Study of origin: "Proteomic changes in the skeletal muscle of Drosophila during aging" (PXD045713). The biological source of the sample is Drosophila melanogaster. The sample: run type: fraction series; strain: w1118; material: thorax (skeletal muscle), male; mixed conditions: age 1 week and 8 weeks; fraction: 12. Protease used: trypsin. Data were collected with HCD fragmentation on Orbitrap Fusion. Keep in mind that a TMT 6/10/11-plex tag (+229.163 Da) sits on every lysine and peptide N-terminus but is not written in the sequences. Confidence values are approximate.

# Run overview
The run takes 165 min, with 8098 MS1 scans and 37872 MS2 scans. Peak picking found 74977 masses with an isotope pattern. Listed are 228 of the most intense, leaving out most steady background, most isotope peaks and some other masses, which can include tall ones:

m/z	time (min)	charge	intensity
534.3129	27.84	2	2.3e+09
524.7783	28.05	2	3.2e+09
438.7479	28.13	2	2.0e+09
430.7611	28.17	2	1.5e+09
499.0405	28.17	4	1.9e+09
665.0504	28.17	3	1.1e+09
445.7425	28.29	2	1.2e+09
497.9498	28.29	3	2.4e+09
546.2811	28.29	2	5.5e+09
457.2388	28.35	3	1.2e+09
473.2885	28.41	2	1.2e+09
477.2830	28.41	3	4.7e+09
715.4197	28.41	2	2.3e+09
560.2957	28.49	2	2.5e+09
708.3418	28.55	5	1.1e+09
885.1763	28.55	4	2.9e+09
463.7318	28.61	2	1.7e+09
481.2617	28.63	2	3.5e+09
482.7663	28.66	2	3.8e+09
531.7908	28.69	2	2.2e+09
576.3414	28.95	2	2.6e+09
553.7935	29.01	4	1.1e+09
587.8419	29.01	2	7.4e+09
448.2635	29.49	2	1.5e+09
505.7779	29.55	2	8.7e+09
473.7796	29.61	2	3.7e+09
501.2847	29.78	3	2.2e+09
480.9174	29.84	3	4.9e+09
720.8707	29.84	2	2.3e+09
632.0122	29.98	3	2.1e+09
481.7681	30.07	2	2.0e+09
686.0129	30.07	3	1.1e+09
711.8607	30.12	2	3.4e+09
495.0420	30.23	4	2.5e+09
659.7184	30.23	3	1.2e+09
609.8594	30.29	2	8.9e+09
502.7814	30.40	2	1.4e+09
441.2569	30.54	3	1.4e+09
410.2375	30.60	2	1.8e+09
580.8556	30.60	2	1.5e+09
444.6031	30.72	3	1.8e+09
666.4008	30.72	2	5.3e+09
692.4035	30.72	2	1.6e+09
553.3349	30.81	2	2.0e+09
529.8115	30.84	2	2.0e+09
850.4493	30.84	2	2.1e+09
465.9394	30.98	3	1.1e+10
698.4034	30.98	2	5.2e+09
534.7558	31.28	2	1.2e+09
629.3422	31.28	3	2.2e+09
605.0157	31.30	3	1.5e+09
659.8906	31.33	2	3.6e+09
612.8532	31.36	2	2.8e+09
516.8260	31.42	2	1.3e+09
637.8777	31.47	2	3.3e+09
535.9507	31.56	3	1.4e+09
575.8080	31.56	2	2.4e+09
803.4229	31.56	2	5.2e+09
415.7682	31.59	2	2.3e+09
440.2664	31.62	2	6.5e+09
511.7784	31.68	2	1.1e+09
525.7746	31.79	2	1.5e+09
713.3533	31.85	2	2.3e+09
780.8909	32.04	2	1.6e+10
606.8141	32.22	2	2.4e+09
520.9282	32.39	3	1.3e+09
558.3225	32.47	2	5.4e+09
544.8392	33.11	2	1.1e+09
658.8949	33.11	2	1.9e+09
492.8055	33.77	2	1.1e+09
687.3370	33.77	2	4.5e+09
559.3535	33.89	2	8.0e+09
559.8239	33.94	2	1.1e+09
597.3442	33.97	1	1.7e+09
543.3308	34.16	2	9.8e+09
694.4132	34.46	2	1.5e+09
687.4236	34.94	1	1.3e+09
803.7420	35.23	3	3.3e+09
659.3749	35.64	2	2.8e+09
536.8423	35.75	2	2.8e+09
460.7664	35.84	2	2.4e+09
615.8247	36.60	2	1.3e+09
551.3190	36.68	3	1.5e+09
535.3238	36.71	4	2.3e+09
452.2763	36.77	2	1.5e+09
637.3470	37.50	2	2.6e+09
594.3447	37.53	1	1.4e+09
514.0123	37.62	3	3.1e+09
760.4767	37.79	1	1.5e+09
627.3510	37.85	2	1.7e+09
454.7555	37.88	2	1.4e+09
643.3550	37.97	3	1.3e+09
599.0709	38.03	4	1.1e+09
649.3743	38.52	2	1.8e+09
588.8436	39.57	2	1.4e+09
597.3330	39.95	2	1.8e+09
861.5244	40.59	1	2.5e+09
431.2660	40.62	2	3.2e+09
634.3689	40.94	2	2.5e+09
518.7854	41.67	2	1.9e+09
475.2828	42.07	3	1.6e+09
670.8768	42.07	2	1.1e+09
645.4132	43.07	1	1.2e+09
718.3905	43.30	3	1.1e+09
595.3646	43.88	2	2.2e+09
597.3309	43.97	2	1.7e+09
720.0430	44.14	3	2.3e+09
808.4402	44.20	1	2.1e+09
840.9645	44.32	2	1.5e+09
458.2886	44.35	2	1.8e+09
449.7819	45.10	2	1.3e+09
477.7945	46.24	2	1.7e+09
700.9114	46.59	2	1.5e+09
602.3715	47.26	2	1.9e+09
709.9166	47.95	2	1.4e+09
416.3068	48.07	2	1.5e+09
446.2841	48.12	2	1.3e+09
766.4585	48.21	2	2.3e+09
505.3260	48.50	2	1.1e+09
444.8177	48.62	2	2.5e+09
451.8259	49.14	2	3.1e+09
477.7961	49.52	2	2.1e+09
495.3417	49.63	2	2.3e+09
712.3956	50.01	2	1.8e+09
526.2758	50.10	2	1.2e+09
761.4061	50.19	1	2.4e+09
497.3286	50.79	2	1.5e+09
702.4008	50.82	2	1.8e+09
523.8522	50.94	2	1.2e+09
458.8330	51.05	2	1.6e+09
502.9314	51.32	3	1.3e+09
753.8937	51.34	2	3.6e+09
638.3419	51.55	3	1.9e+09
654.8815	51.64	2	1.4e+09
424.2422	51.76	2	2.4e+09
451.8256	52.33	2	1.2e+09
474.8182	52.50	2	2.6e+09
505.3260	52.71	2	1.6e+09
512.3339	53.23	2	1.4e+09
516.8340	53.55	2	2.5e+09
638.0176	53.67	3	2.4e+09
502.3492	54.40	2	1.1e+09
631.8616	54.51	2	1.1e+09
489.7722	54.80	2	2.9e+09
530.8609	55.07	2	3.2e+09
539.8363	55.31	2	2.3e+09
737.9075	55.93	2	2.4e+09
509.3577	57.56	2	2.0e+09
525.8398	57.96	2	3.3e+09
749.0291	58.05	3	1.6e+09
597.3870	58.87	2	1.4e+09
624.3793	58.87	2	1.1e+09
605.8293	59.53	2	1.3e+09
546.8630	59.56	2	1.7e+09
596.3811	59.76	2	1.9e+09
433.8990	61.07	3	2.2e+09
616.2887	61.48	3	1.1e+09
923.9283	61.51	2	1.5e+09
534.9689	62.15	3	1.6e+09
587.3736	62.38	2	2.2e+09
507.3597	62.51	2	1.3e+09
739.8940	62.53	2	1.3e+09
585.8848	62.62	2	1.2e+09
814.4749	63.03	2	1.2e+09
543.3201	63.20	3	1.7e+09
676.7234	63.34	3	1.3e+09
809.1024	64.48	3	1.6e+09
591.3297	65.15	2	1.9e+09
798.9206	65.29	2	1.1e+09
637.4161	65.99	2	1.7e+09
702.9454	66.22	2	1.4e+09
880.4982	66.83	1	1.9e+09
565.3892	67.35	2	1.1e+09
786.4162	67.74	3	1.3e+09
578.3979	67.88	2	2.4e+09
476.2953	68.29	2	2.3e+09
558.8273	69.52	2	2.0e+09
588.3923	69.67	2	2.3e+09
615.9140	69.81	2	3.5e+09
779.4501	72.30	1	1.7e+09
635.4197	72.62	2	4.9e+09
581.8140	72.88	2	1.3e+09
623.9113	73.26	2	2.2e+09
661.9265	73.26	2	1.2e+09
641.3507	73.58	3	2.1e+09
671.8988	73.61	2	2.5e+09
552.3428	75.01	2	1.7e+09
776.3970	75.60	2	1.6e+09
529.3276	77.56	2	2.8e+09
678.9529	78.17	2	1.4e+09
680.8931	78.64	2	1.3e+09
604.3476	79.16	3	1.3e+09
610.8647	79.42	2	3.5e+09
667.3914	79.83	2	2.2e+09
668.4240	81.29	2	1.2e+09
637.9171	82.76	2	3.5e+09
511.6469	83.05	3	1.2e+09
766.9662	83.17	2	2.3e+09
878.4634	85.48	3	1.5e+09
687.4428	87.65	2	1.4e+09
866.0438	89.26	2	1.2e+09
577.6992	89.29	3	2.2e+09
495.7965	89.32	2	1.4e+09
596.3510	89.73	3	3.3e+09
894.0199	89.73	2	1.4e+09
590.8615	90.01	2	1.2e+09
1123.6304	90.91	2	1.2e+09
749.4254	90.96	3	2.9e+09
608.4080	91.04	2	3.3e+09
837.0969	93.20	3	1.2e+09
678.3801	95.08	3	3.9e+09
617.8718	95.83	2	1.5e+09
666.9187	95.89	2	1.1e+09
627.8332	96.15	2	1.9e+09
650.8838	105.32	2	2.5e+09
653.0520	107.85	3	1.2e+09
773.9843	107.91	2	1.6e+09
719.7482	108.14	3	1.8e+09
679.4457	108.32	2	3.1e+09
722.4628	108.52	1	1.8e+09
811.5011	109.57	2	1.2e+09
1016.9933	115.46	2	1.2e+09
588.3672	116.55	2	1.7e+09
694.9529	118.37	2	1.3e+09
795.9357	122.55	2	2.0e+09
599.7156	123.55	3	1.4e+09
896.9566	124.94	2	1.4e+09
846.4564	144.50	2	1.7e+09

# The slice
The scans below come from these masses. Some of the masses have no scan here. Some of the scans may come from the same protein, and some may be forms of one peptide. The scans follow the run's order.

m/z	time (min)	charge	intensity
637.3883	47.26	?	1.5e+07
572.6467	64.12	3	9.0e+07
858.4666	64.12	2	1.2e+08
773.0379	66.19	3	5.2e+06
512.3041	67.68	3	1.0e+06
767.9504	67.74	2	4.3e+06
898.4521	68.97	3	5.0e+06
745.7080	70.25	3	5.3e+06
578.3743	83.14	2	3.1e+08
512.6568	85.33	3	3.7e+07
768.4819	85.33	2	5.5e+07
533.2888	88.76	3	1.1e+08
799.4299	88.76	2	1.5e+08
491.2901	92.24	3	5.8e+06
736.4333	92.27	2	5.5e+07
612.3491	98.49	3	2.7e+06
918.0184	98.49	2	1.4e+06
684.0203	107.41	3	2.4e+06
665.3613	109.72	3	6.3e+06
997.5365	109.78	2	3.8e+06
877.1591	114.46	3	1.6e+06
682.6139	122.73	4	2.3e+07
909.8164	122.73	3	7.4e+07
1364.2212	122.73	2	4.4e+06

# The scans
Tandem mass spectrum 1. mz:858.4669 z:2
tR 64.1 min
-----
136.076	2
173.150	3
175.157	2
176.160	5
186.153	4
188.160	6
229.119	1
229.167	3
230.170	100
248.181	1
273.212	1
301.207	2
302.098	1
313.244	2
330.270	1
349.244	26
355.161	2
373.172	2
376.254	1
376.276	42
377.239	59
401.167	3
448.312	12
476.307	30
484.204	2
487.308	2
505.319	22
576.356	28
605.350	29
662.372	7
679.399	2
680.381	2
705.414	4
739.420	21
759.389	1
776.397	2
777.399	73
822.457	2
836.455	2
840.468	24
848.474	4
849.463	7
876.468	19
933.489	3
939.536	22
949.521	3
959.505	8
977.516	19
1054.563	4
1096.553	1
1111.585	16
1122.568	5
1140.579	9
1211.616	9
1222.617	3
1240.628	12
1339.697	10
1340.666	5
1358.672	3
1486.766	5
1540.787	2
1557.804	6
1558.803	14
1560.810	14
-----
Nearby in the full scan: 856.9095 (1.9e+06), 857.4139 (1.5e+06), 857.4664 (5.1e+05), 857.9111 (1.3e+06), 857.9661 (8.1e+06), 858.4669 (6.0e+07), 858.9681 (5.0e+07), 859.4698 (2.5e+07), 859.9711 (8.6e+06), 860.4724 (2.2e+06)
Explained peaks: y1 +K 376.276 | y2 +E 505.319 | y3 +A 576.356 | y4 +Y 739.420 | y5 +T 840.468 | y6 +V 939.536 | y7 +D 1054.563 | y8 +G 1111.585 | y9 +E 1240.628 | y10 +V 1339.697 | b1 +F 377.239 | b2 +V 476.307 | b3 +E 605.350 | b4 +G 662.372 | b5 +D 777.399 | b6 +V 876.468 | b7 +T 977.516 | b8 +Y 1140.579 | b9 +A 1211.616 | b10 +E 1340.666 | y2-H2O 487.308 | y5-H2O 822.457 | y9-H2O 1222.617 | b5-H2O 759.389 | b7-H2O 959.505 | b8-H2O 1122.568 | a1 349.244 | a2 448.312 | a6 848.474 | a7 949.521 | parent-H2O 2+ 849.463 | internal-VE 229.119 | internal-EGD 302.098 | internal-GDVT 373.172 | internal-VEGD 401.167 | immonium Y 136.076 | tag ion 230.170
Proposed sequence: FVEGDVTYAEK
Certainty: near certain
From: T-complex protein 1 subunit theta (CCT8, Q7K3J0)

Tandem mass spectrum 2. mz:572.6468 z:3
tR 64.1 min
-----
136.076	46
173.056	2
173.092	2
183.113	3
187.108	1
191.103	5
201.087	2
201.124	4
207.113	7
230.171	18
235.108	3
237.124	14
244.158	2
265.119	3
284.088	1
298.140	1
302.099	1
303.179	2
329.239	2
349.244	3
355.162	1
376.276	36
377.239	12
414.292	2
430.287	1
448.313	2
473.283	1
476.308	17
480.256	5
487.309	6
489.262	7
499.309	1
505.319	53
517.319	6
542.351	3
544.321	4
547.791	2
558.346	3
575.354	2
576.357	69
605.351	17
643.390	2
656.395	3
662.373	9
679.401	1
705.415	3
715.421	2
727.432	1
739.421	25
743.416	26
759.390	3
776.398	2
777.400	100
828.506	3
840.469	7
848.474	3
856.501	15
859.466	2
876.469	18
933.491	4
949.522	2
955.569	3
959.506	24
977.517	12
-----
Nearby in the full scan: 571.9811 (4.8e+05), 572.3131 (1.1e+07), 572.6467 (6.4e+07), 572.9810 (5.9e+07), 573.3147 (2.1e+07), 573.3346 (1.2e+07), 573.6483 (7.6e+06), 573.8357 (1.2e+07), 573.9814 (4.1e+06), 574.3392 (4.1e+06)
The same neutral mass as scan 1, at another charge and at about the same time. Recurring here: scan 1's b5, b6, b7, y1, y2, y3, y4 and y5.
Explained peaks: y1 +K 376.276 | y2 +E 505.319 | y3 +A 576.357 | y4 +Y 739.421 | y5 +T 840.469 | b1 +F 377.239 | b2 +V 476.308 | b3 +E 605.351 | b4 +G 662.373 | b5 +D 777.400 | b6 +V 876.469 | b7 +T 977.517 | y2-H2O 487.309 | y2-H2O 2+ 244.158 | y3-H2O 558.346 | b5-H2O 759.390 | b7-H2O 959.506 | a1 349.244 | a2 448.313 | a6 848.474 | a7 949.522 | internal-GD 173.056 | internal-AE-CO 173.092 | internal-VT-H2O 183.113 | internal-AE 201.087 | internal-VT 201.124 | internal-YA-CO 207.113 | internal-YA 235.108 | internal-TY-CO 237.124 | internal-TY 265.119 | internal-EGD-H2O 284.088 | internal-EGD 302.099 | immonium Y 136.076 | tag ion 230.171
Proposed sequence: FVEGDVTYAEK
Certainty: near certain
From: T-complex protein 1 subunit theta (CCT8, Q7K3J0)

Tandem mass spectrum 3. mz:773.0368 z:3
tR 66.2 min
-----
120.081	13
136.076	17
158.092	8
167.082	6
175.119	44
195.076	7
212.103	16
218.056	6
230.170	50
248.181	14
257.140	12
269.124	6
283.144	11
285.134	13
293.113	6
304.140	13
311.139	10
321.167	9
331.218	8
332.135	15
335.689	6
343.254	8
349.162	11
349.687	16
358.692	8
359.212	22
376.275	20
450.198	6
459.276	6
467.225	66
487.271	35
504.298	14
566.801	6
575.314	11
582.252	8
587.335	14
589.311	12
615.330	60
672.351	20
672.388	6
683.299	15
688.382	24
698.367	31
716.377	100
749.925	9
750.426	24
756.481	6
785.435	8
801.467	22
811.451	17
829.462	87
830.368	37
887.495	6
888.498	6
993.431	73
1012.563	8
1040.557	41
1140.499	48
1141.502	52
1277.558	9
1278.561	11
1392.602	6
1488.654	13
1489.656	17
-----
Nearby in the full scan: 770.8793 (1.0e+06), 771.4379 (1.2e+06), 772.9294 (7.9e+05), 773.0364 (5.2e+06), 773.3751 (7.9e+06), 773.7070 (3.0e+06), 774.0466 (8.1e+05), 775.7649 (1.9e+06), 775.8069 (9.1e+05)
Explained peaks: y1 +R 175.119 | y3 +YE 467.225 | y4 +D 582.252 | y5 +T 683.299 | y6 +F 830.368 | y7 +Y 993.431 | y8 +F 1140.499 | y9 +H 1277.558 | y11 +PN 1488.654 | b1 +E 359.212 | b2 +Q 487.271 | b3 +Q 615.330 | b4 +T 716.377 | b5 +L 829.462 | b7 +PN 1040.557 | b8 2+ +H 589.311 | y1-NH3 158.092 | y3-NH3 450.198 | b4-H2O 698.367 | b5-H2O 811.451 | a1 331.218 | a2 459.276 | a3 587.335 | a4 688.382 | a5 801.467 | a7 1012.563 | internal-PN 212.103 | internal-HF-CO 257.140 | internal-FY-CO 283.144 | internal-HF 285.134 | internal-YE 293.113 | internal-FY 311.139 | internal-PNH 349.162 | immonium F 120.081 | immonium Y 136.076 | tag ion 230.170 | y8 iso1 1141.502 | y9 iso1 1278.561 | y11 iso1 1489.656
Proposed sequence: EQQTLPNHFYFTDYER
Certainty: very likely
From: Extracellular serine/threonine protein CG31145 (CG31145, A4VCL2)

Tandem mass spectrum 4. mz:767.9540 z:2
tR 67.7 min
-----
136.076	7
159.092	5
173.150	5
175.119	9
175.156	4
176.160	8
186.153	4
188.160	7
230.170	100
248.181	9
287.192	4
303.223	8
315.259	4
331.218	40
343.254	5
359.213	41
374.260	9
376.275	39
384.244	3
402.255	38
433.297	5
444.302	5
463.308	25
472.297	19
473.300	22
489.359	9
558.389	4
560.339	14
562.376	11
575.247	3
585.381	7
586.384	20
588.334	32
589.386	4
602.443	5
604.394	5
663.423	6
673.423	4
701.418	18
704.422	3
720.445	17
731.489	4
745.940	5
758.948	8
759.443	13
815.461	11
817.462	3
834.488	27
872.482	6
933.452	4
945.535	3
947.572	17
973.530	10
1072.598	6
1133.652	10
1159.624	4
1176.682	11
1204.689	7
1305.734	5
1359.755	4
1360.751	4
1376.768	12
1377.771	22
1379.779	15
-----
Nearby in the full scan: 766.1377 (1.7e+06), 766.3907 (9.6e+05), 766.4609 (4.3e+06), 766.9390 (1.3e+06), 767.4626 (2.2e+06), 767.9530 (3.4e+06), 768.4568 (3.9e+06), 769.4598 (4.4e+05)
Explained peaks: y1 +K 376.275 | y2 +S 463.308 | y3 +V 562.376 | y4 +T 663.423 | y5 +G 720.445 | y6 +N 834.488 | y7 +L 947.572 | y8 +W 1133.652 | y9 +A 1204.689 | b1 +T 331.218 | b2 +A 402.255 | b3 +W 588.334 | b4 +L 701.418 | b5 +N 815.461 | b6 +G 872.482 | b7 +T 973.530 | b8 +V 1072.598 | b9 +S 1159.624 | y6-NH3 817.462 | b2-H2O 384.244 | a1 303.223 | a2 374.260 | a3 560.339 | a4 673.423 | a7 945.535 | parent-H2O 2+ 758.948 | parent-NH3 2+ 759.443 | immonium W 159.092 | tag ion 230.170
Proposed sequence: TAWLNGTVSK
Certainty: near certain
From: Peptide-N(4)-(N-acetyl-beta-glucosaminyl)asparagine amidase (Pngl, Q7KRR5)

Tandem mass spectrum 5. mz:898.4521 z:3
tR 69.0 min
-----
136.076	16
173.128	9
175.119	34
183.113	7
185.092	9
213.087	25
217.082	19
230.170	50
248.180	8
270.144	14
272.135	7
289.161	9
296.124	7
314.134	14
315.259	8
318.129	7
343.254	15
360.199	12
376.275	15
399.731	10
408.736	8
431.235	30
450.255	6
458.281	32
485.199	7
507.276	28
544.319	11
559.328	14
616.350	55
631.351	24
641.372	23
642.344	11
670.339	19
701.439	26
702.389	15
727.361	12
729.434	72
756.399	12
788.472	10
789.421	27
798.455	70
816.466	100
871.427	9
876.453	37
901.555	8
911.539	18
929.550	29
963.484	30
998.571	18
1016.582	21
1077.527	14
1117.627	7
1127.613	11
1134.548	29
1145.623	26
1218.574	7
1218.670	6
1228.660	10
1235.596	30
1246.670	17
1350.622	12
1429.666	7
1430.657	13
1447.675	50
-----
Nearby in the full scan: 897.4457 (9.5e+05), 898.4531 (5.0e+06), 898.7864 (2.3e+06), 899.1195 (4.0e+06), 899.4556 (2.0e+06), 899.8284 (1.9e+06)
Explained peaks: y1 +R 175.119 | y2 +N 289.161 | y3 +A 360.199 | y4 +A 431.235 | y5 +I 544.319 | y6 +S 631.351 | y7 +A 702.389 | y8 +S 789.421 | y9 +S 876.453 | y10 +S 963.484 | y11 +N 1077.527 | y12 +G 1134.548 | y13 +T 1235.596 | y14 +D 1350.622 | y15 +P 1447.675 | b1 +L 343.254 | b2 +D 458.281 | b3 +T 559.328 | b4 +G 616.350 | b5 +L 729.434 | b6 +S 816.466 | b7 +I 929.550 | b8 +S 1016.582 | b9 +E 1145.623 | b10 +T 1246.670 | y2-NH3 272.135 | y13-NH3 1218.574 | y15-H2O 1429.666 | y15-NH3 1430.657 | b6-H2O 798.455 | b7-H2O 911.539 | b8-H2O 998.571 | b9-H2O 1127.613 | b10-H2O 1228.660 | a1 315.259 | a5 701.439 | a6 788.472 | a7 901.555 | a9 1117.627 | a10 1218.670 | internal-PD-CO 185.092 | internal-PD 213.087 | internal-DT 217.082 | internal-TPD-H2O 296.124 | internal-TPD 314.134 | internal-SET 318.129 | internal-PDTGN 485.199 | tag ion 230.170
Proposed sequence: LDTGLSISETPDTGNSSSASIAANR
Certainty: near certain
From: Lipid scramblase CLPTM1L (Dmel\CG4332, Q9VYG3)

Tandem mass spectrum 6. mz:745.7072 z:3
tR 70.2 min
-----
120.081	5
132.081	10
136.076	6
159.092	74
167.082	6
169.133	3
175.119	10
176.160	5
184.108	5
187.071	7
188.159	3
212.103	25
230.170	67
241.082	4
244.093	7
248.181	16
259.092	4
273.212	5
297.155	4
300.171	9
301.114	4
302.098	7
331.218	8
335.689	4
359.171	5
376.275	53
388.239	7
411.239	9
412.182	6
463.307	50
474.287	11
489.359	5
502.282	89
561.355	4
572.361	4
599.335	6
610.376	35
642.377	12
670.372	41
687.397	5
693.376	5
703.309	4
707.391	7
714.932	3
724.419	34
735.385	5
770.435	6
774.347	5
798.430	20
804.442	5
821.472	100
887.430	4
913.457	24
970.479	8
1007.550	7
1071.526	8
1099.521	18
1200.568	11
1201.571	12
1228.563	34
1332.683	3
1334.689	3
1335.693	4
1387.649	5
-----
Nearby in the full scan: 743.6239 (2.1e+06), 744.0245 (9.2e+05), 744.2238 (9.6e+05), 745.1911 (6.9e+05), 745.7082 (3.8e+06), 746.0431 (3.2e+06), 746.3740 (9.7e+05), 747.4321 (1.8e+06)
Explained peaks: y1 +K 376.275 | y2 +S 463.307 | y3 +F 610.376 | y4 +N 724.419 | y5 +P 821.472 | y5 2+ 411.239 | y6 +W 1007.550 | b1 +T 331.218 | b2 +G 388.239 | b3 +N 502.282 | b4 +P 599.335 | b5 +A 670.372 | b6 +Q 798.430 | b7 +D 913.457 | b8 +G 970.479 | b9 +E 1099.521 | b10 +E 1228.563 | y4-NH3 707.391 | y5-NH3 804.442 | a3 474.287 | a5 642.377 | a6 770.435 | a9 1071.526 | a10 1200.568 | internal-NP-CO 184.108 | internal-GE 187.071 | internal-NP 212.103 | internal-EE-H2O 241.082 | internal-QD 244.093 | internal-EE 259.092 | internal-PAQ 297.155 | internal-QDG 301.114 | internal-DGE 302.098 | internal-PNF 359.171 | internal-PAQD 412.182 | immonium F 120.081 | immonium W 159.092 | tag ion 230.170 | a10 iso1 1201.571
Proposed sequence: TGNPAQDGEEWPNFSK
Certainty: near certain
From: Acetylcholinesterase (Ace, P07140)

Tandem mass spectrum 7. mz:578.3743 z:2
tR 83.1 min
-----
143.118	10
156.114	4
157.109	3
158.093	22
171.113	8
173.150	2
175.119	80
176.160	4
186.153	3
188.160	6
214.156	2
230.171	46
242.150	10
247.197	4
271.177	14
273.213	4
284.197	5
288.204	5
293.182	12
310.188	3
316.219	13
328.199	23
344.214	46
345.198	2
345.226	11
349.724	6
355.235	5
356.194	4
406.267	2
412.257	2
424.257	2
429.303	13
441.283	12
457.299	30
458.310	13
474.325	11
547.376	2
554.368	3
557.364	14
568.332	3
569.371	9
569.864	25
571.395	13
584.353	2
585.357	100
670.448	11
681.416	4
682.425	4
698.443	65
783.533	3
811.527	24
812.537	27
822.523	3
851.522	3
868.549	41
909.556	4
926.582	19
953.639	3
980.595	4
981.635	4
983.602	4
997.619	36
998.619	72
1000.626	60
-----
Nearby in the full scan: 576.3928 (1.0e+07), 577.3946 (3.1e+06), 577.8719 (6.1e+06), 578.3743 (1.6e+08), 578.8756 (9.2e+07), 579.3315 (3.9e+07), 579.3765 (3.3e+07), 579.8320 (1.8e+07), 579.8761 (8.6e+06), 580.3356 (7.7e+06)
Explained peaks: y1 +R 175.119 | y2 +L 288.204 | y3 +G 345.226 | y4 +L 458.310 | y5 +I 571.395 | y7 +LQ 812.537 | b1 +N 344.214 | b2 +L 457.299 | b3 +Q 585.357 | b4 +I 698.443 | b5 +L 811.527 | b6 +G 868.549 | b7 +L 981.635 | y1-H2O 157.109 | y1-NH3 158.093 | y2-NH3 271.177 | y3-NH3 328.199 | y4-NH3 441.283 | y5-NH3 554.368 | y6-NH3 682.425 | b3-NH3 568.332 | b4-NH3 681.416 | b6-NH3 851.522 | a1 316.219 | a2 429.303 | a3 557.364 | a4 670.448 | a5 783.533 | a7 953.639 | parent-H2O 2+ 569.371 | parent-NH3 2+ 569.864 | internal-LG-CO 143.118 | internal-LG 171.113 | internal-LQ-CO 214.156 | internal-LQ 242.150 | internal-ILG 284.197 | internal-LQI 355.235 | internal-QILG 412.257 | tag ion 230.171
Proposed sequence: NLQILGLR
Certainty: near certain
From: Ras suppressor protein 1 (ics, Q9V428)

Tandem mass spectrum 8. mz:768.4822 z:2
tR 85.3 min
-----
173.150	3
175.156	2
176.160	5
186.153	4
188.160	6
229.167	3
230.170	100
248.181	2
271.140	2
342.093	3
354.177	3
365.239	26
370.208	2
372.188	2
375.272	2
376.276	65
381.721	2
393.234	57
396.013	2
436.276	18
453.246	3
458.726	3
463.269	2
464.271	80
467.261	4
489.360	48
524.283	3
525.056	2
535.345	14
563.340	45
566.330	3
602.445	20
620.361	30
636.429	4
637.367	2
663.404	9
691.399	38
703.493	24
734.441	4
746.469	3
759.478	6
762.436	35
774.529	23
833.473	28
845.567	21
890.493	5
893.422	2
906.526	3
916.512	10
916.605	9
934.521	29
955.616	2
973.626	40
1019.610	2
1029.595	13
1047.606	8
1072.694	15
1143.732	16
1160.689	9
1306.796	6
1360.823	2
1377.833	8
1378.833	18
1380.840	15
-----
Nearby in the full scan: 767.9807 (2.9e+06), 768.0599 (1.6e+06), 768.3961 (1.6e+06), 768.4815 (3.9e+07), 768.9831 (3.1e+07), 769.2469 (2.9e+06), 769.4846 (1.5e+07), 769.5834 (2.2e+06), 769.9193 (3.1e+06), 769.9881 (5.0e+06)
Explained peaks: y1 +K 376.276 | y2 +L 489.360 | y3 +I 602.445 | y4 +T 703.493 | y5 +A 774.529 | y6 +A 845.567 | y7 +A 916.605 | y8 +G 973.626 | y9 +V 1072.694 | y10 +A 1143.732 | b1 +Y 393.234 | b2 +A 464.271 | b3 +V 563.340 | b4 +G 620.361 | b5 +A 691.399 | b6 +A 762.436 | b7 +A 833.473 | b8 +T 934.521 | b9 +I 1047.606 | b10 +L 1160.689 | y8-H2O 955.616 | b8-H2O 916.512 | b9-H2O 1029.595 | a1 365.239 | a2 436.276 | a3 535.345 | a5 663.404 | a6 734.441 | a8 906.526 | a9 1019.610 | parent-H2O 2+ 759.478 | internal-GAAA 271.140 | tag ion 230.170
Proposed sequence: YAVGAAATILK
Certainty: near certain
From: T-complex protein 1 subunit theta (CCT8, Q7K3J0)

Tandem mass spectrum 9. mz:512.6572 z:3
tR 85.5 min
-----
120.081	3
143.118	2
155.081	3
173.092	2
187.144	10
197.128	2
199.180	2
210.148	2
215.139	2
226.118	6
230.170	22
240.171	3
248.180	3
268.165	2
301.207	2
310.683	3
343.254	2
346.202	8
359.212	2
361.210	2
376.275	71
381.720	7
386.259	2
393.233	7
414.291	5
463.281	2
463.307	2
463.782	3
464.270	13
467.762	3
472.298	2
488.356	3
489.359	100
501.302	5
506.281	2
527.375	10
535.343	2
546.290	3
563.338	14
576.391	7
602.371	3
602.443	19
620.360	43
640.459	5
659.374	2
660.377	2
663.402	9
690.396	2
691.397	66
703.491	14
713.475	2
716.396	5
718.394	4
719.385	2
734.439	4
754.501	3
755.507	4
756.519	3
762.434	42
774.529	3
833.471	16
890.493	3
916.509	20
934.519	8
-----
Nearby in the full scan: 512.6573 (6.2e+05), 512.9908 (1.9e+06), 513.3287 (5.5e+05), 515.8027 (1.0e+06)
The same neutral mass as scan 8, in a different charge state and at about the same time. Recurring here: scan 8's b6, b7, b8, y1, y2, y3, y4 and y5.
Explained peaks: y1 +K 376.275 | y2 +L 489.359 | y3 +I 602.443 | y4 +T 703.491 | y5 +A 774.529 | b1 +Y 393.233 | b2 +A 464.270 | b3 +V 563.338 | b4 +G 620.360 | b5 +A 691.397 | b6 +A 762.434 | b7 +A 833.471 | b8 +T 934.519 | y5-H2O 756.519 | b8-H2O 916.509 | a3 535.343 | a5 663.402 | a6 734.439 | internal-AT-H2O 155.081 | internal-AT 173.092 | internal-TI-CO 187.144 | internal-TI-H2O 197.128 | internal-TI 215.139 | tag ion 230.170
Proposed sequence: YAVGAAATILK
Certainty: near certain
From: T-complex protein 1 subunit theta (CCT8, Q7K3J0)

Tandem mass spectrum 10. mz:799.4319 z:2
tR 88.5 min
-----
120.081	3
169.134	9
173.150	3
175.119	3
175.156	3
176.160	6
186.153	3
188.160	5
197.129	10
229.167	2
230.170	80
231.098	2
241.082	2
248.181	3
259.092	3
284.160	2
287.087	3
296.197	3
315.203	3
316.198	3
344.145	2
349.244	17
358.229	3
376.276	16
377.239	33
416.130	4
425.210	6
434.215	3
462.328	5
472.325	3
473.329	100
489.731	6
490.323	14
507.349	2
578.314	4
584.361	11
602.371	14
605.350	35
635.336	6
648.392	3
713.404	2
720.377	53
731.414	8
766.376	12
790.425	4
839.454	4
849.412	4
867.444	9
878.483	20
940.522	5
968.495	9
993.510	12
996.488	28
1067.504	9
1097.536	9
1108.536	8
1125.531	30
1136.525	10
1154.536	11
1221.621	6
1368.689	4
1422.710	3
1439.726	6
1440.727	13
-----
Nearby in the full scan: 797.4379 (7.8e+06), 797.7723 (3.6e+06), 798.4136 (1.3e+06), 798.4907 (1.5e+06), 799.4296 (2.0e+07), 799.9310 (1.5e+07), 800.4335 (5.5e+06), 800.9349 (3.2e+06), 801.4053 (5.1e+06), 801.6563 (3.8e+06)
Explained peaks: y1 +K 376.276 | y2 +P 473.329 | y3 +E 602.371 | y4 +E 731.414 | y5 +F 878.483 | y6 +D 993.510 | y7 +D 1108.536 | y8 +L 1221.621 | b1 +F 377.239 | b2 +L 490.323 | b3 +D 605.350 | b4 +D 720.377 | b5 +F 867.444 | b6 +E 996.488 | b7 +E 1125.531 | y3-H2O 584.361 | y4-H2O 713.404 | a1 349.244 | a2 462.328 | a5 839.454 | a6 968.495 | a7 1097.536 | parent-H2O 2+ 790.425 | internal-EE-CO 231.098 | internal-EE-H2O 241.082 | internal-EE 259.092 | internal-LDD 344.145 | immonium F 120.081 | tag ion 230.170
Proposed sequence: FLDDFEEPK
Certainty: near certain
From: Cytochrome c oxidase assembly factor 3, mitochondrial (Ccdc56, P0DKM0)

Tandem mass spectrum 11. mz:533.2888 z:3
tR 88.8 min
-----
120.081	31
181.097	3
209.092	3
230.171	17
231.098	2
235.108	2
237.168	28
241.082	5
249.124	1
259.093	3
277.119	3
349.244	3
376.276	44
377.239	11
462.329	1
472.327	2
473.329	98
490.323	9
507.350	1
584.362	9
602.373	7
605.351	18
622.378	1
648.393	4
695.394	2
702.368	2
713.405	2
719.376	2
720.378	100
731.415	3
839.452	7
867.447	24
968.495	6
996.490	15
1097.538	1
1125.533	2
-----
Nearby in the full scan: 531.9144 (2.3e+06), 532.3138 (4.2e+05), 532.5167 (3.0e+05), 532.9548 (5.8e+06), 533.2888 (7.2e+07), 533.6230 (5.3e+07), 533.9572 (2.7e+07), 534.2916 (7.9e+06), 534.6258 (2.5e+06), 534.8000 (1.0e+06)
The same neutral mass as scan 10, at another charge and at about the same time. The peaks in common include scan 10's b4, b5, b6, b7, y1, y2, y3 and y4.
Explained peaks: y1 +K 376.276 | y2 +P 473.329 | y2 2+ 237.168 | y3 +E 602.373 | y4 +E 731.415 | b1 +F 377.239 | b2 +L 490.323 | b3 +D 605.351 | b4 +D 720.378 | b5 +F 867.447 | b6 +E 996.490 | b7 +E 1125.533 | y3-H2O 584.362 | y4-H2O 713.405 | b4-H2O 702.368 | a1 349.244 | a2 462.329 | a5 839.452 | a6 968.495 | a7 1097.538 | internal-EE-CO 231.098 | internal-EE-H2O 241.082 | internal-FE-CO 249.124 | internal-EE 259.093 | internal-FE 277.119 | immonium F 120.081 | tag ion 230.171
Proposed sequence: FLDDFEEPK
Certainty: near certain
From: Cytochrome c oxidase assembly factor 3, mitochondrial (Ccdc56, P0DKM0)

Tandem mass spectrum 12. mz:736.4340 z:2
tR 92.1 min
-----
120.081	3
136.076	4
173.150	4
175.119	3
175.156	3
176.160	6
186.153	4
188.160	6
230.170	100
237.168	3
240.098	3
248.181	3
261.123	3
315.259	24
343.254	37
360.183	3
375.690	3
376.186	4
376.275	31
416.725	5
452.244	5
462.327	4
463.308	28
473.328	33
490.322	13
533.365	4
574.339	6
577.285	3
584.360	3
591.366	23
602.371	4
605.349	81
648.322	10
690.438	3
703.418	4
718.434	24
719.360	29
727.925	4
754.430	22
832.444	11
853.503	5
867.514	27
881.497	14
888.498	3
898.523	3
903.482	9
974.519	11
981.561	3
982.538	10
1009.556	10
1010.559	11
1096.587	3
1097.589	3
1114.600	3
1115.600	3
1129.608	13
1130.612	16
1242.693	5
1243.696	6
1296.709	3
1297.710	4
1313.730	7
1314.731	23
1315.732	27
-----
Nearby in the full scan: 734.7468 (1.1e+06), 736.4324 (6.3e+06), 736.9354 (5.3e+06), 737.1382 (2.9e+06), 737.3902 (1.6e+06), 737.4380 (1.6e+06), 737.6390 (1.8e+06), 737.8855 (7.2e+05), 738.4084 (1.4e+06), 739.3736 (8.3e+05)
Explained peaks: y1 +K 376.275 | y2 +S 463.308 | y3 +Q 591.366 | y4 +Y 754.430 | y5 +L 867.514 | y6 +D 982.538 | y7 +F 1129.608 | b1 +L 343.254 | b2 +F 490.322 | b3 +D 605.349 | b4 +L 718.434 | b5 +Y 881.497 | b6 +Q 1009.556 | b7 +S 1096.587 | y3-NH3 574.339 | a1 315.259 | a2 462.327 | a4 690.438 | a5 853.503 | a6 981.561 | parent-NH3 2+ 727.925 | internal-FDL 376.186 | immonium F 120.081 | immonium Y 136.076 | tag ion 230.170 | b6 iso1 1010.559 | b7 iso1 1097.589 | y7 iso1 1130.612
Proposed sequence: LFDLYQSK
Certainty: near certain
From: T-complex protein 1 subunit theta (CCT8, Q7K3J0)

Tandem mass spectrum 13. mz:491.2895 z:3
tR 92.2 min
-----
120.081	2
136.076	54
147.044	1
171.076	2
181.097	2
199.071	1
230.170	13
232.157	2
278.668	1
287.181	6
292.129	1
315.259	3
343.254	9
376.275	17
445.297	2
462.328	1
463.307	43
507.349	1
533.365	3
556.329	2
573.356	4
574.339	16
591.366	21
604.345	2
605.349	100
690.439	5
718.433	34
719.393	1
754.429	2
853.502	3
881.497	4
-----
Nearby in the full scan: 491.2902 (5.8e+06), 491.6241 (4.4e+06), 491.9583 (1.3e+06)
Same neutral mass as scan 12, in a different charge state and at about the same time. Recurring here: that scan's b1, b3, b4, b5, y1, y2, y3 and y4.
Explained peaks: y1 +K 376.275 | y2 +S 463.307 | y2 2+ 232.157 | y3 +Q 591.366 | y4 +Y 754.429 | b1 +L 343.254 | b3 +FD 605.349 | b4 +L 718.433 | b5 +Y 881.497 | y2-H2O 445.297 | y3-H2O 573.356 | y3-NH3 574.339 | y3-H2O 2+ 287.181 | a1 315.259 | a2 462.328 | a4 690.439 | a5 853.502 | internal-YQ 292.129 | immonium F 120.081 | immonium Y 136.076 | tag ion 230.170
Proposed sequence: LFDLYQSK
Certainty: near certain
From: T-complex protein 1 subunit theta (CCT8, Q7K3J0)

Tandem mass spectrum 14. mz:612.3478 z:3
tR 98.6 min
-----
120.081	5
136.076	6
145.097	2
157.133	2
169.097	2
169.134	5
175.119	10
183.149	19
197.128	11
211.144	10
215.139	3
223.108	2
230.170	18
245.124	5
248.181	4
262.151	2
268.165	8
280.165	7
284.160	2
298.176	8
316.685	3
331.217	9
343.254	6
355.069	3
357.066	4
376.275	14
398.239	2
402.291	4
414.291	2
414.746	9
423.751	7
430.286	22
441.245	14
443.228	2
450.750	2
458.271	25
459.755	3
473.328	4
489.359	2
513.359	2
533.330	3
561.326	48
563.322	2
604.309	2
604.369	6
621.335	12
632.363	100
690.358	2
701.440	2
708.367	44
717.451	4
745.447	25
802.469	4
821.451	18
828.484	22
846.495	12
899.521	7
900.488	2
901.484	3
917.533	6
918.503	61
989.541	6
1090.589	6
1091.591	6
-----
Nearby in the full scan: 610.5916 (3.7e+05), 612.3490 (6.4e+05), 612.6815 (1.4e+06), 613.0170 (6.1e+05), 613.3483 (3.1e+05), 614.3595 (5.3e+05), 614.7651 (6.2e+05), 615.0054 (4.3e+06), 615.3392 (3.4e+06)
Explained peaks: y1 +R 175.119 | y2 +S 262.151 | y4 +PV 458.271 | y5 +Y 621.335 | y6 +S 708.367 | y7 +L 821.451 | y8 +P 918.503 | y8 2+ 459.755 | y9 +A 989.541 | y10 +T 1090.589 | b1 +T 331.217 | b2 +V 430.286 | b3 +M 561.326 | b4 +A 632.363 | b5 +I 745.447 | b6 +T 846.495 | b7 +A 917.533 | y2-NH3 245.124 | y4-NH3 441.245 | y5-NH3 604.309 | y6-H2O 690.358 | y8-H2O 900.488 | y8-NH3 901.484 | y8-H2O 2+ 450.750 | b6-H2O 828.484 | b7-H2O 899.521 | a2 402.291 | a3 533.330 | a4 604.369 | a5 717.451 | internal-AP 169.097 | internal-PV-CO 169.134 | internal-PL-CO 183.149 | internal-PV 197.128 | internal-PL 211.144 | internal-IT 215.139 | internal-PLS-H2O 280.165 | internal-PVS 284.160 | internal-PLS 298.176 | immonium Y 136.076 | tag ion 230.170 | y10 iso1 1091.591
Proposed sequence: TVMAITAPLSYPVSR
Certainty: near certain
From: Unextended protein (uex, A0A0B7P9G0)

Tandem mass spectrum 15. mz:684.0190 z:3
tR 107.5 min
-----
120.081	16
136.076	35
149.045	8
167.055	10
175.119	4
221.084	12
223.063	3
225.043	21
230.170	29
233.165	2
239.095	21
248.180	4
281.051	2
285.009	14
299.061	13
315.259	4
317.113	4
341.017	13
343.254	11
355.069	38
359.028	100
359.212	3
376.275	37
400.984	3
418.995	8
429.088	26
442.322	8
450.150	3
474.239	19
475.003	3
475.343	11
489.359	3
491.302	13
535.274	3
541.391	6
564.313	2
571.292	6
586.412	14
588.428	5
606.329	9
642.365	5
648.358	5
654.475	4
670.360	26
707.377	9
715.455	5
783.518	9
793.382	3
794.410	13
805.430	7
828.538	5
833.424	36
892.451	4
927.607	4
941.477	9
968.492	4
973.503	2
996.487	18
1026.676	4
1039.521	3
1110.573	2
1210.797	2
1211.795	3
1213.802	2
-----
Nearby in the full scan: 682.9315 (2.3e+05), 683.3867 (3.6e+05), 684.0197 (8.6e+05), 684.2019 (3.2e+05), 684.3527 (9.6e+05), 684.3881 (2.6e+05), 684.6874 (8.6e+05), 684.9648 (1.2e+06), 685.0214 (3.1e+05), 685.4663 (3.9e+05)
Explained peaks: y1 +K 376.275 | y2 +D 491.302 | y3 +D 606.329 | y4 +T 707.377 | y5 +S 794.410 | y6 +F 941.477 | b1 +E 359.212 | b2 +D 474.239 | b3 +P 571.292 | b4 +V 670.360 | b5 +Y 833.424 | b6 +Y 996.487 | a4 642.365 | a5 805.430 | a6 968.492 | immonium F 120.081 | immonium Y 136.076 | tag ion 230.170
Proposed sequence: EDPVYYIFSTDDK
Certainty: near certain
From: Acetylcholinesterase (Ace, P07140)
Probable second peptide in the scan: LVVLEPLK (2+, m/z 684.97): b2 442.322 | y2 489.359 | b3 541.391 | y3 586.412 | b4 654.475 | y4 715.455 | b5 783.518 | y5 828.538 | y6 927.607 | y7 1026.676

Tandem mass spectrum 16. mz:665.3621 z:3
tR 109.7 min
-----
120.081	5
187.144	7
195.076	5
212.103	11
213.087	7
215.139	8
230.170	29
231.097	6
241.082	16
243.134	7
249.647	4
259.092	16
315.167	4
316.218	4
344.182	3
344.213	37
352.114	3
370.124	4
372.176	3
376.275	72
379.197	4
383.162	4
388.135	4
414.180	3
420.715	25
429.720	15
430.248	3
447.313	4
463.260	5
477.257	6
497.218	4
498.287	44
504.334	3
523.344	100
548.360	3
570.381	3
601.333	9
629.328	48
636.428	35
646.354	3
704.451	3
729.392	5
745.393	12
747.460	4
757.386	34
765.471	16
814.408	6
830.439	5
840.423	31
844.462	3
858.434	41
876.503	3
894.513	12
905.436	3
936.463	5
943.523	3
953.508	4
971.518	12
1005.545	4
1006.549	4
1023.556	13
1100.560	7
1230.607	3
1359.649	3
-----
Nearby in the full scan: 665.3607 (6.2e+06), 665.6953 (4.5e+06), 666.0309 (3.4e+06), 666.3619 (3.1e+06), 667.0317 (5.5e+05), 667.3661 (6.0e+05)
Explained peaks: y1 +K 376.275 | y2 +F 523.344 | y3 +L 636.428 | y4 +E 765.471 | y5 +E 894.513 | y6 +E 1023.556 | b1 +N 344.213 | b3 +PG 498.287 | b4 +M 629.328 | b5 +Q 757.386 | b6 +T 858.434 | b7 +I 971.518 | b8 +E 1100.560 | y4-H2O 747.460 | y5-H2O 876.503 | y6-H2O 1005.545 | b6-H2O 840.423 | b7-H2O 953.508 | a1 316.218 | a4 601.333 | a5 729.392 | a6 830.439 | a7 943.523 | internal-TI-CO 187.144 | internal-TI 215.139 | internal-EE-CO 231.097 | internal-EE-H2O 241.082 | internal-IE 243.134 | internal-EE 259.092 | internal-TIE 344.182 | internal-EEE-H2O 370.124 | internal-IEE 372.176 | internal-EEE 388.135 | internal-PGMQ 414.180 | immonium F 120.081 | tag ion 230.170 | y6-H2O iso1 1006.549
Proposed sequence: NPGMQTIEEELFK
Certainty: near certain
From: Pseudouridylate synthase 1 homolog (CG4159-RB, H1UUC7)

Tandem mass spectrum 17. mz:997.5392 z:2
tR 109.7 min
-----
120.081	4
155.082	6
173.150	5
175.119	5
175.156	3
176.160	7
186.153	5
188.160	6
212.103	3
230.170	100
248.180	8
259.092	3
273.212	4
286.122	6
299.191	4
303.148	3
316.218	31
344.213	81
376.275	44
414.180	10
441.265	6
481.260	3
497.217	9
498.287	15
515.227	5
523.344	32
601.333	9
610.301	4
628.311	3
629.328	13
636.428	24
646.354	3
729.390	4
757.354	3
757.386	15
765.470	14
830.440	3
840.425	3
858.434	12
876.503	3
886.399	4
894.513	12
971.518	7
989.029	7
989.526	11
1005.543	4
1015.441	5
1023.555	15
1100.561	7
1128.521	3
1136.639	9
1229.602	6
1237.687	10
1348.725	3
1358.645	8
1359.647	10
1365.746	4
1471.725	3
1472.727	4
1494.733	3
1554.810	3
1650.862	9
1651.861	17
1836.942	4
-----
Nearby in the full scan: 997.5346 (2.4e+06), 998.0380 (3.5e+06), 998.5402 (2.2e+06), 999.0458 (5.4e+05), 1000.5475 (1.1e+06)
The same neutral mass as scan 16, in a different charge state and at about the same time. Shared peaks include that scan's b7, b8, y1, y2, y3, y4, y5 and y6.
Explained peaks: y1 +K 376.275 | y2 +F 523.344 | y3 +L 636.428 | y4 +E 765.470 | y5 +E 894.513 | y6 +E 1023.555 | y7 +I 1136.639 | y8 +T 1237.687 | y9 +Q 1365.746 | y12 +PGM 1650.862 | b1 +N 344.213 | b2 +P 441.265 | b3 +G 498.287 | b4 +M 629.328 | b5 +Q 757.386 | b6 +T 858.434 | b7 +I 971.518 | b8 +E 1100.561 | b9 +E 1229.602 | b10 +E 1358.645 | b11 +L 1471.725 | y5-H2O 876.503 | y6-H2O 1005.543 | y9-NH3 1348.725 | b3-NH3 481.260 | b6-H2O 840.425 | a1 316.218 | a4 601.333 | a5 729.390 | a6 830.440 | parent-NH3 2+ 989.029 | internal-PG 155.082 | internal-EE 259.092 | internal-PGM 286.122 | internal-PGMQ 414.180 | internal-PGMQT 515.227 | internal-PGMQTI 628.311 | immonium F 120.081 | tag ion 230.170 | parent-NH3 2+ iso1 989.526 | b10 iso1 1359.647 | b11 iso1 1472.727 | y12 iso1 1651.861
Proposed sequence: NPGMQTIEEELFK
Certainty: near certain
From: Pseudouridylate synthase 1 homolog (CG4159-RB, H1UUC7)

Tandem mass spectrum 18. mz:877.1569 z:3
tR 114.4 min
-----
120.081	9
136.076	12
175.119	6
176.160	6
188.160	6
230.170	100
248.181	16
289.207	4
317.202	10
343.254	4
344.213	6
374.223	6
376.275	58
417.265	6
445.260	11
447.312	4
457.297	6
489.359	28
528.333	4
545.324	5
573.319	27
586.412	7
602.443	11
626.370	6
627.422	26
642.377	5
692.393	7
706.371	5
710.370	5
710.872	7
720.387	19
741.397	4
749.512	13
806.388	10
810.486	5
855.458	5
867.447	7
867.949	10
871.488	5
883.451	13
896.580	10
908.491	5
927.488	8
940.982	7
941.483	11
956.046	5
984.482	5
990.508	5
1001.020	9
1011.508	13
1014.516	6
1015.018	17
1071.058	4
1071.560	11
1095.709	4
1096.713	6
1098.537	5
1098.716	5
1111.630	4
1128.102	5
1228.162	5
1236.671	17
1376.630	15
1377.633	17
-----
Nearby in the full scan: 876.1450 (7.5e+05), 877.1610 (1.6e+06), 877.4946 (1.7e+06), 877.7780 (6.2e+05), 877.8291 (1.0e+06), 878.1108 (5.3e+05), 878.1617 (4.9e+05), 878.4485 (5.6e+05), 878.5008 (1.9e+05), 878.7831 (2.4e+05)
Explained peaks: y1 +K 376.275 | y2 +I 489.359 | y3 +I 602.443 | y4 +F 749.512 | y5 +F 896.580 | y6 2+ +K 627.422 | b1 +S 317.202 | b2 +G 374.223 | b3 +A 445.260 | b4 +Q 573.319 | b5 +F 720.387 | b6 +Y 883.451 | b7 +Q 1011.508 | b8 +S 1098.537 | b10 +YD 1376.630 | b11 2+ +K 867.447 | b12 2+ +F 940.982 | b13 2+ +F 1014.516 | b14 2+ +I 1071.058 | a1 289.207 | a3 417.265 | a4 545.324 | a5 692.393 | a6 855.458 | parent-NH3 3+ 871.488 | immonium F 120.081 | immonium Y 136.076 | tag ion 230.170 | b11 2+ iso1 867.949 | b12 2+ iso1 941.483 | b10 iso1 1377.633
Proposed sequence: SGAQFYQSYDKFFIIK
Certainty: near certain
From: Phosphatidylinositol 5-phosphate 4-kinase, isoform A (PIP4K, Q8SXX1)

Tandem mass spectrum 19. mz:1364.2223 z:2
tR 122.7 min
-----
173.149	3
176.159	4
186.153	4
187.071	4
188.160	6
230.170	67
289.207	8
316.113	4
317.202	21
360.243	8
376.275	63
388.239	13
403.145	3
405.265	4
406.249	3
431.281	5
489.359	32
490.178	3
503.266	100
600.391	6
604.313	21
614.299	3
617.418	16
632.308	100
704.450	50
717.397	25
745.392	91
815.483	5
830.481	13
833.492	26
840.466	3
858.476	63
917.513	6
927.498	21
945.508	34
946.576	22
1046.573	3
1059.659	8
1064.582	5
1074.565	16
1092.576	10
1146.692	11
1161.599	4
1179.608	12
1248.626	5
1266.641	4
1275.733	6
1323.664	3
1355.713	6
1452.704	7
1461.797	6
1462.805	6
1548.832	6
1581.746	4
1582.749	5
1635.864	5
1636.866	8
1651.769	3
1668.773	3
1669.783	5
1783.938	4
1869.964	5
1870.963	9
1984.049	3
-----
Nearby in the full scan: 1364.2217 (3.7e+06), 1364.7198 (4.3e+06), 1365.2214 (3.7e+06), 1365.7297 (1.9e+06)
Explained peaks: y1 +K 376.275 | y2 +I 489.359 | y3 +Q 617.418 | y4 +S 704.450 | y5 +E 833.492 | y6 +L 946.576 | y7 +L 1059.659 | y8 +S 1146.692 | y9 +E 1275.733 | y11 +GE 1461.797 | y12 +S 1548.832 | y13 +S 1635.864 | y15 +SF 1869.964 | b1 +S 317.202 | b2 +A 388.239 | b3 +D 503.266 | b4 +E 632.308 | b5 +L 745.392 | b6 +L 858.476 | b7 +S 945.508 | b8 +F 1092.576 | b9 +S 1179.608 | b10 +S 1266.641 | b11 +G 1323.664 | b12 +E 1452.704 | b13 +E 1581.746 | b14 +S 1668.773 | y3-NH3 600.391 | y5-H2O 815.483 | b4-H2O 614.299 | b6-H2O 840.466 | b7-H2O 927.498 | b8-H2O 1074.565 | b9-H2O 1161.599 | b10-H2O 1248.626 | a1 289.207 | a2 360.243 | a4 604.313 | a5 717.397 | a6 830.481 | a7 917.513 | a8 1064.582 | parent-NH3 2+ 1355.713 | internal-AD 187.071 | internal-ADE 316.113 | internal-SGEE 403.145 | tag ion 230.170 | y11 iso1 1462.805 | b13 iso1 1582.749 | y13 iso1 1636.866 | b14 iso1 1669.783 | y15 iso1 1870.963
Proposed sequence: SADELLSFSSGEESLLESQIK
Certainty: near certain
From: T-complex protein 1 subunit theta (CCT8, Q7K3J0)

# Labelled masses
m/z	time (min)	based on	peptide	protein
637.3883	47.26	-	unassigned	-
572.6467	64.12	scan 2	FVEGDVTYAEK	CCT8
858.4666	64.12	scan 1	FVEGDVTYAEK	CCT8
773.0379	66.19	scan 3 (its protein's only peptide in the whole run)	EQQTLPNHFYFTDYER	CG31145 (rests on one peptide)
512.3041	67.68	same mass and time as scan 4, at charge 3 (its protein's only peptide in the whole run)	TAWLNGTVSK	Pngl (rests on one peptide)
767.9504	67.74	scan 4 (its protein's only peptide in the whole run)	TAWLNGTVSK	Pngl (rests on one peptide)
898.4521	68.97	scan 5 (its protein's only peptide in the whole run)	LDTGLSISETPDTGNSSSASIAANR	Lipid scramblase CLPTM1L (Q9VYG3) (rests on one peptide)
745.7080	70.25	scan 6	TGNPAQDGEEWPNFSK	Ace
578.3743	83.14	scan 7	NLQILGLR	ics
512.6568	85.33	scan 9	YAVGAAATILK	CCT8
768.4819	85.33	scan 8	YAVGAAATILK	CCT8
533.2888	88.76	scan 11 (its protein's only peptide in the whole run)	FLDDFEEPK	Ccdc56 (rests on one peptide)
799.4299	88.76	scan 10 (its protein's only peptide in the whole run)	FLDDFEEPK	Ccdc56 (rests on one peptide)
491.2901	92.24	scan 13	LFDLYQSK	CCT8
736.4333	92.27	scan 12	LFDLYQSK	CCT8
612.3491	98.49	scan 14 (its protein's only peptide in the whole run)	TVMAITAPLSYPVSR	uex (rests on one peptide)
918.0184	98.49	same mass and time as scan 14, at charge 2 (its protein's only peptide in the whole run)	TVMAITAPLSYPVSR	uex (rests on one peptide)
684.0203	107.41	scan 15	EDPVYYIFSTDDK	Ace
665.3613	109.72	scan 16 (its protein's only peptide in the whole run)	NPGMQTIEEELFK	Pseudouridylate synthase 1 homolog (H1UUC7) (rests on one peptide)
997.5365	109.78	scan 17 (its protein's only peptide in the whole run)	NPGMQTIEEELFK	Pseudouridylate synthase 1 homolog (H1UUC7) (rests on one peptide)
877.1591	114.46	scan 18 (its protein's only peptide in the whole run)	SGAQFYQSYDKFFIIK	PIP4K (rests on one peptide)
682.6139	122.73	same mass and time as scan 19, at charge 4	SADELLSFSSGEESLLESQIK	CCT8
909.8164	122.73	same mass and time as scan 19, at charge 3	SADELLSFSSGEESLLESQIK	CCT8
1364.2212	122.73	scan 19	SADELLSFSSGEESLLESQIK	CCT8

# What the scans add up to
- Scans 1, 2, 8, 9, 12, 13 and 19: 4 peptides of T-complex protein 1 subunit theta (CCT8, Q7K3J0). These scans cover residues 226-236, 261-281, 498-505 and 511-521 of its 546 residues.
- Scans 6 and 15: 2 peptides of Acetylcholinesterase (Ace, P07140). These scans cover residues 557-585 of its 649 residues.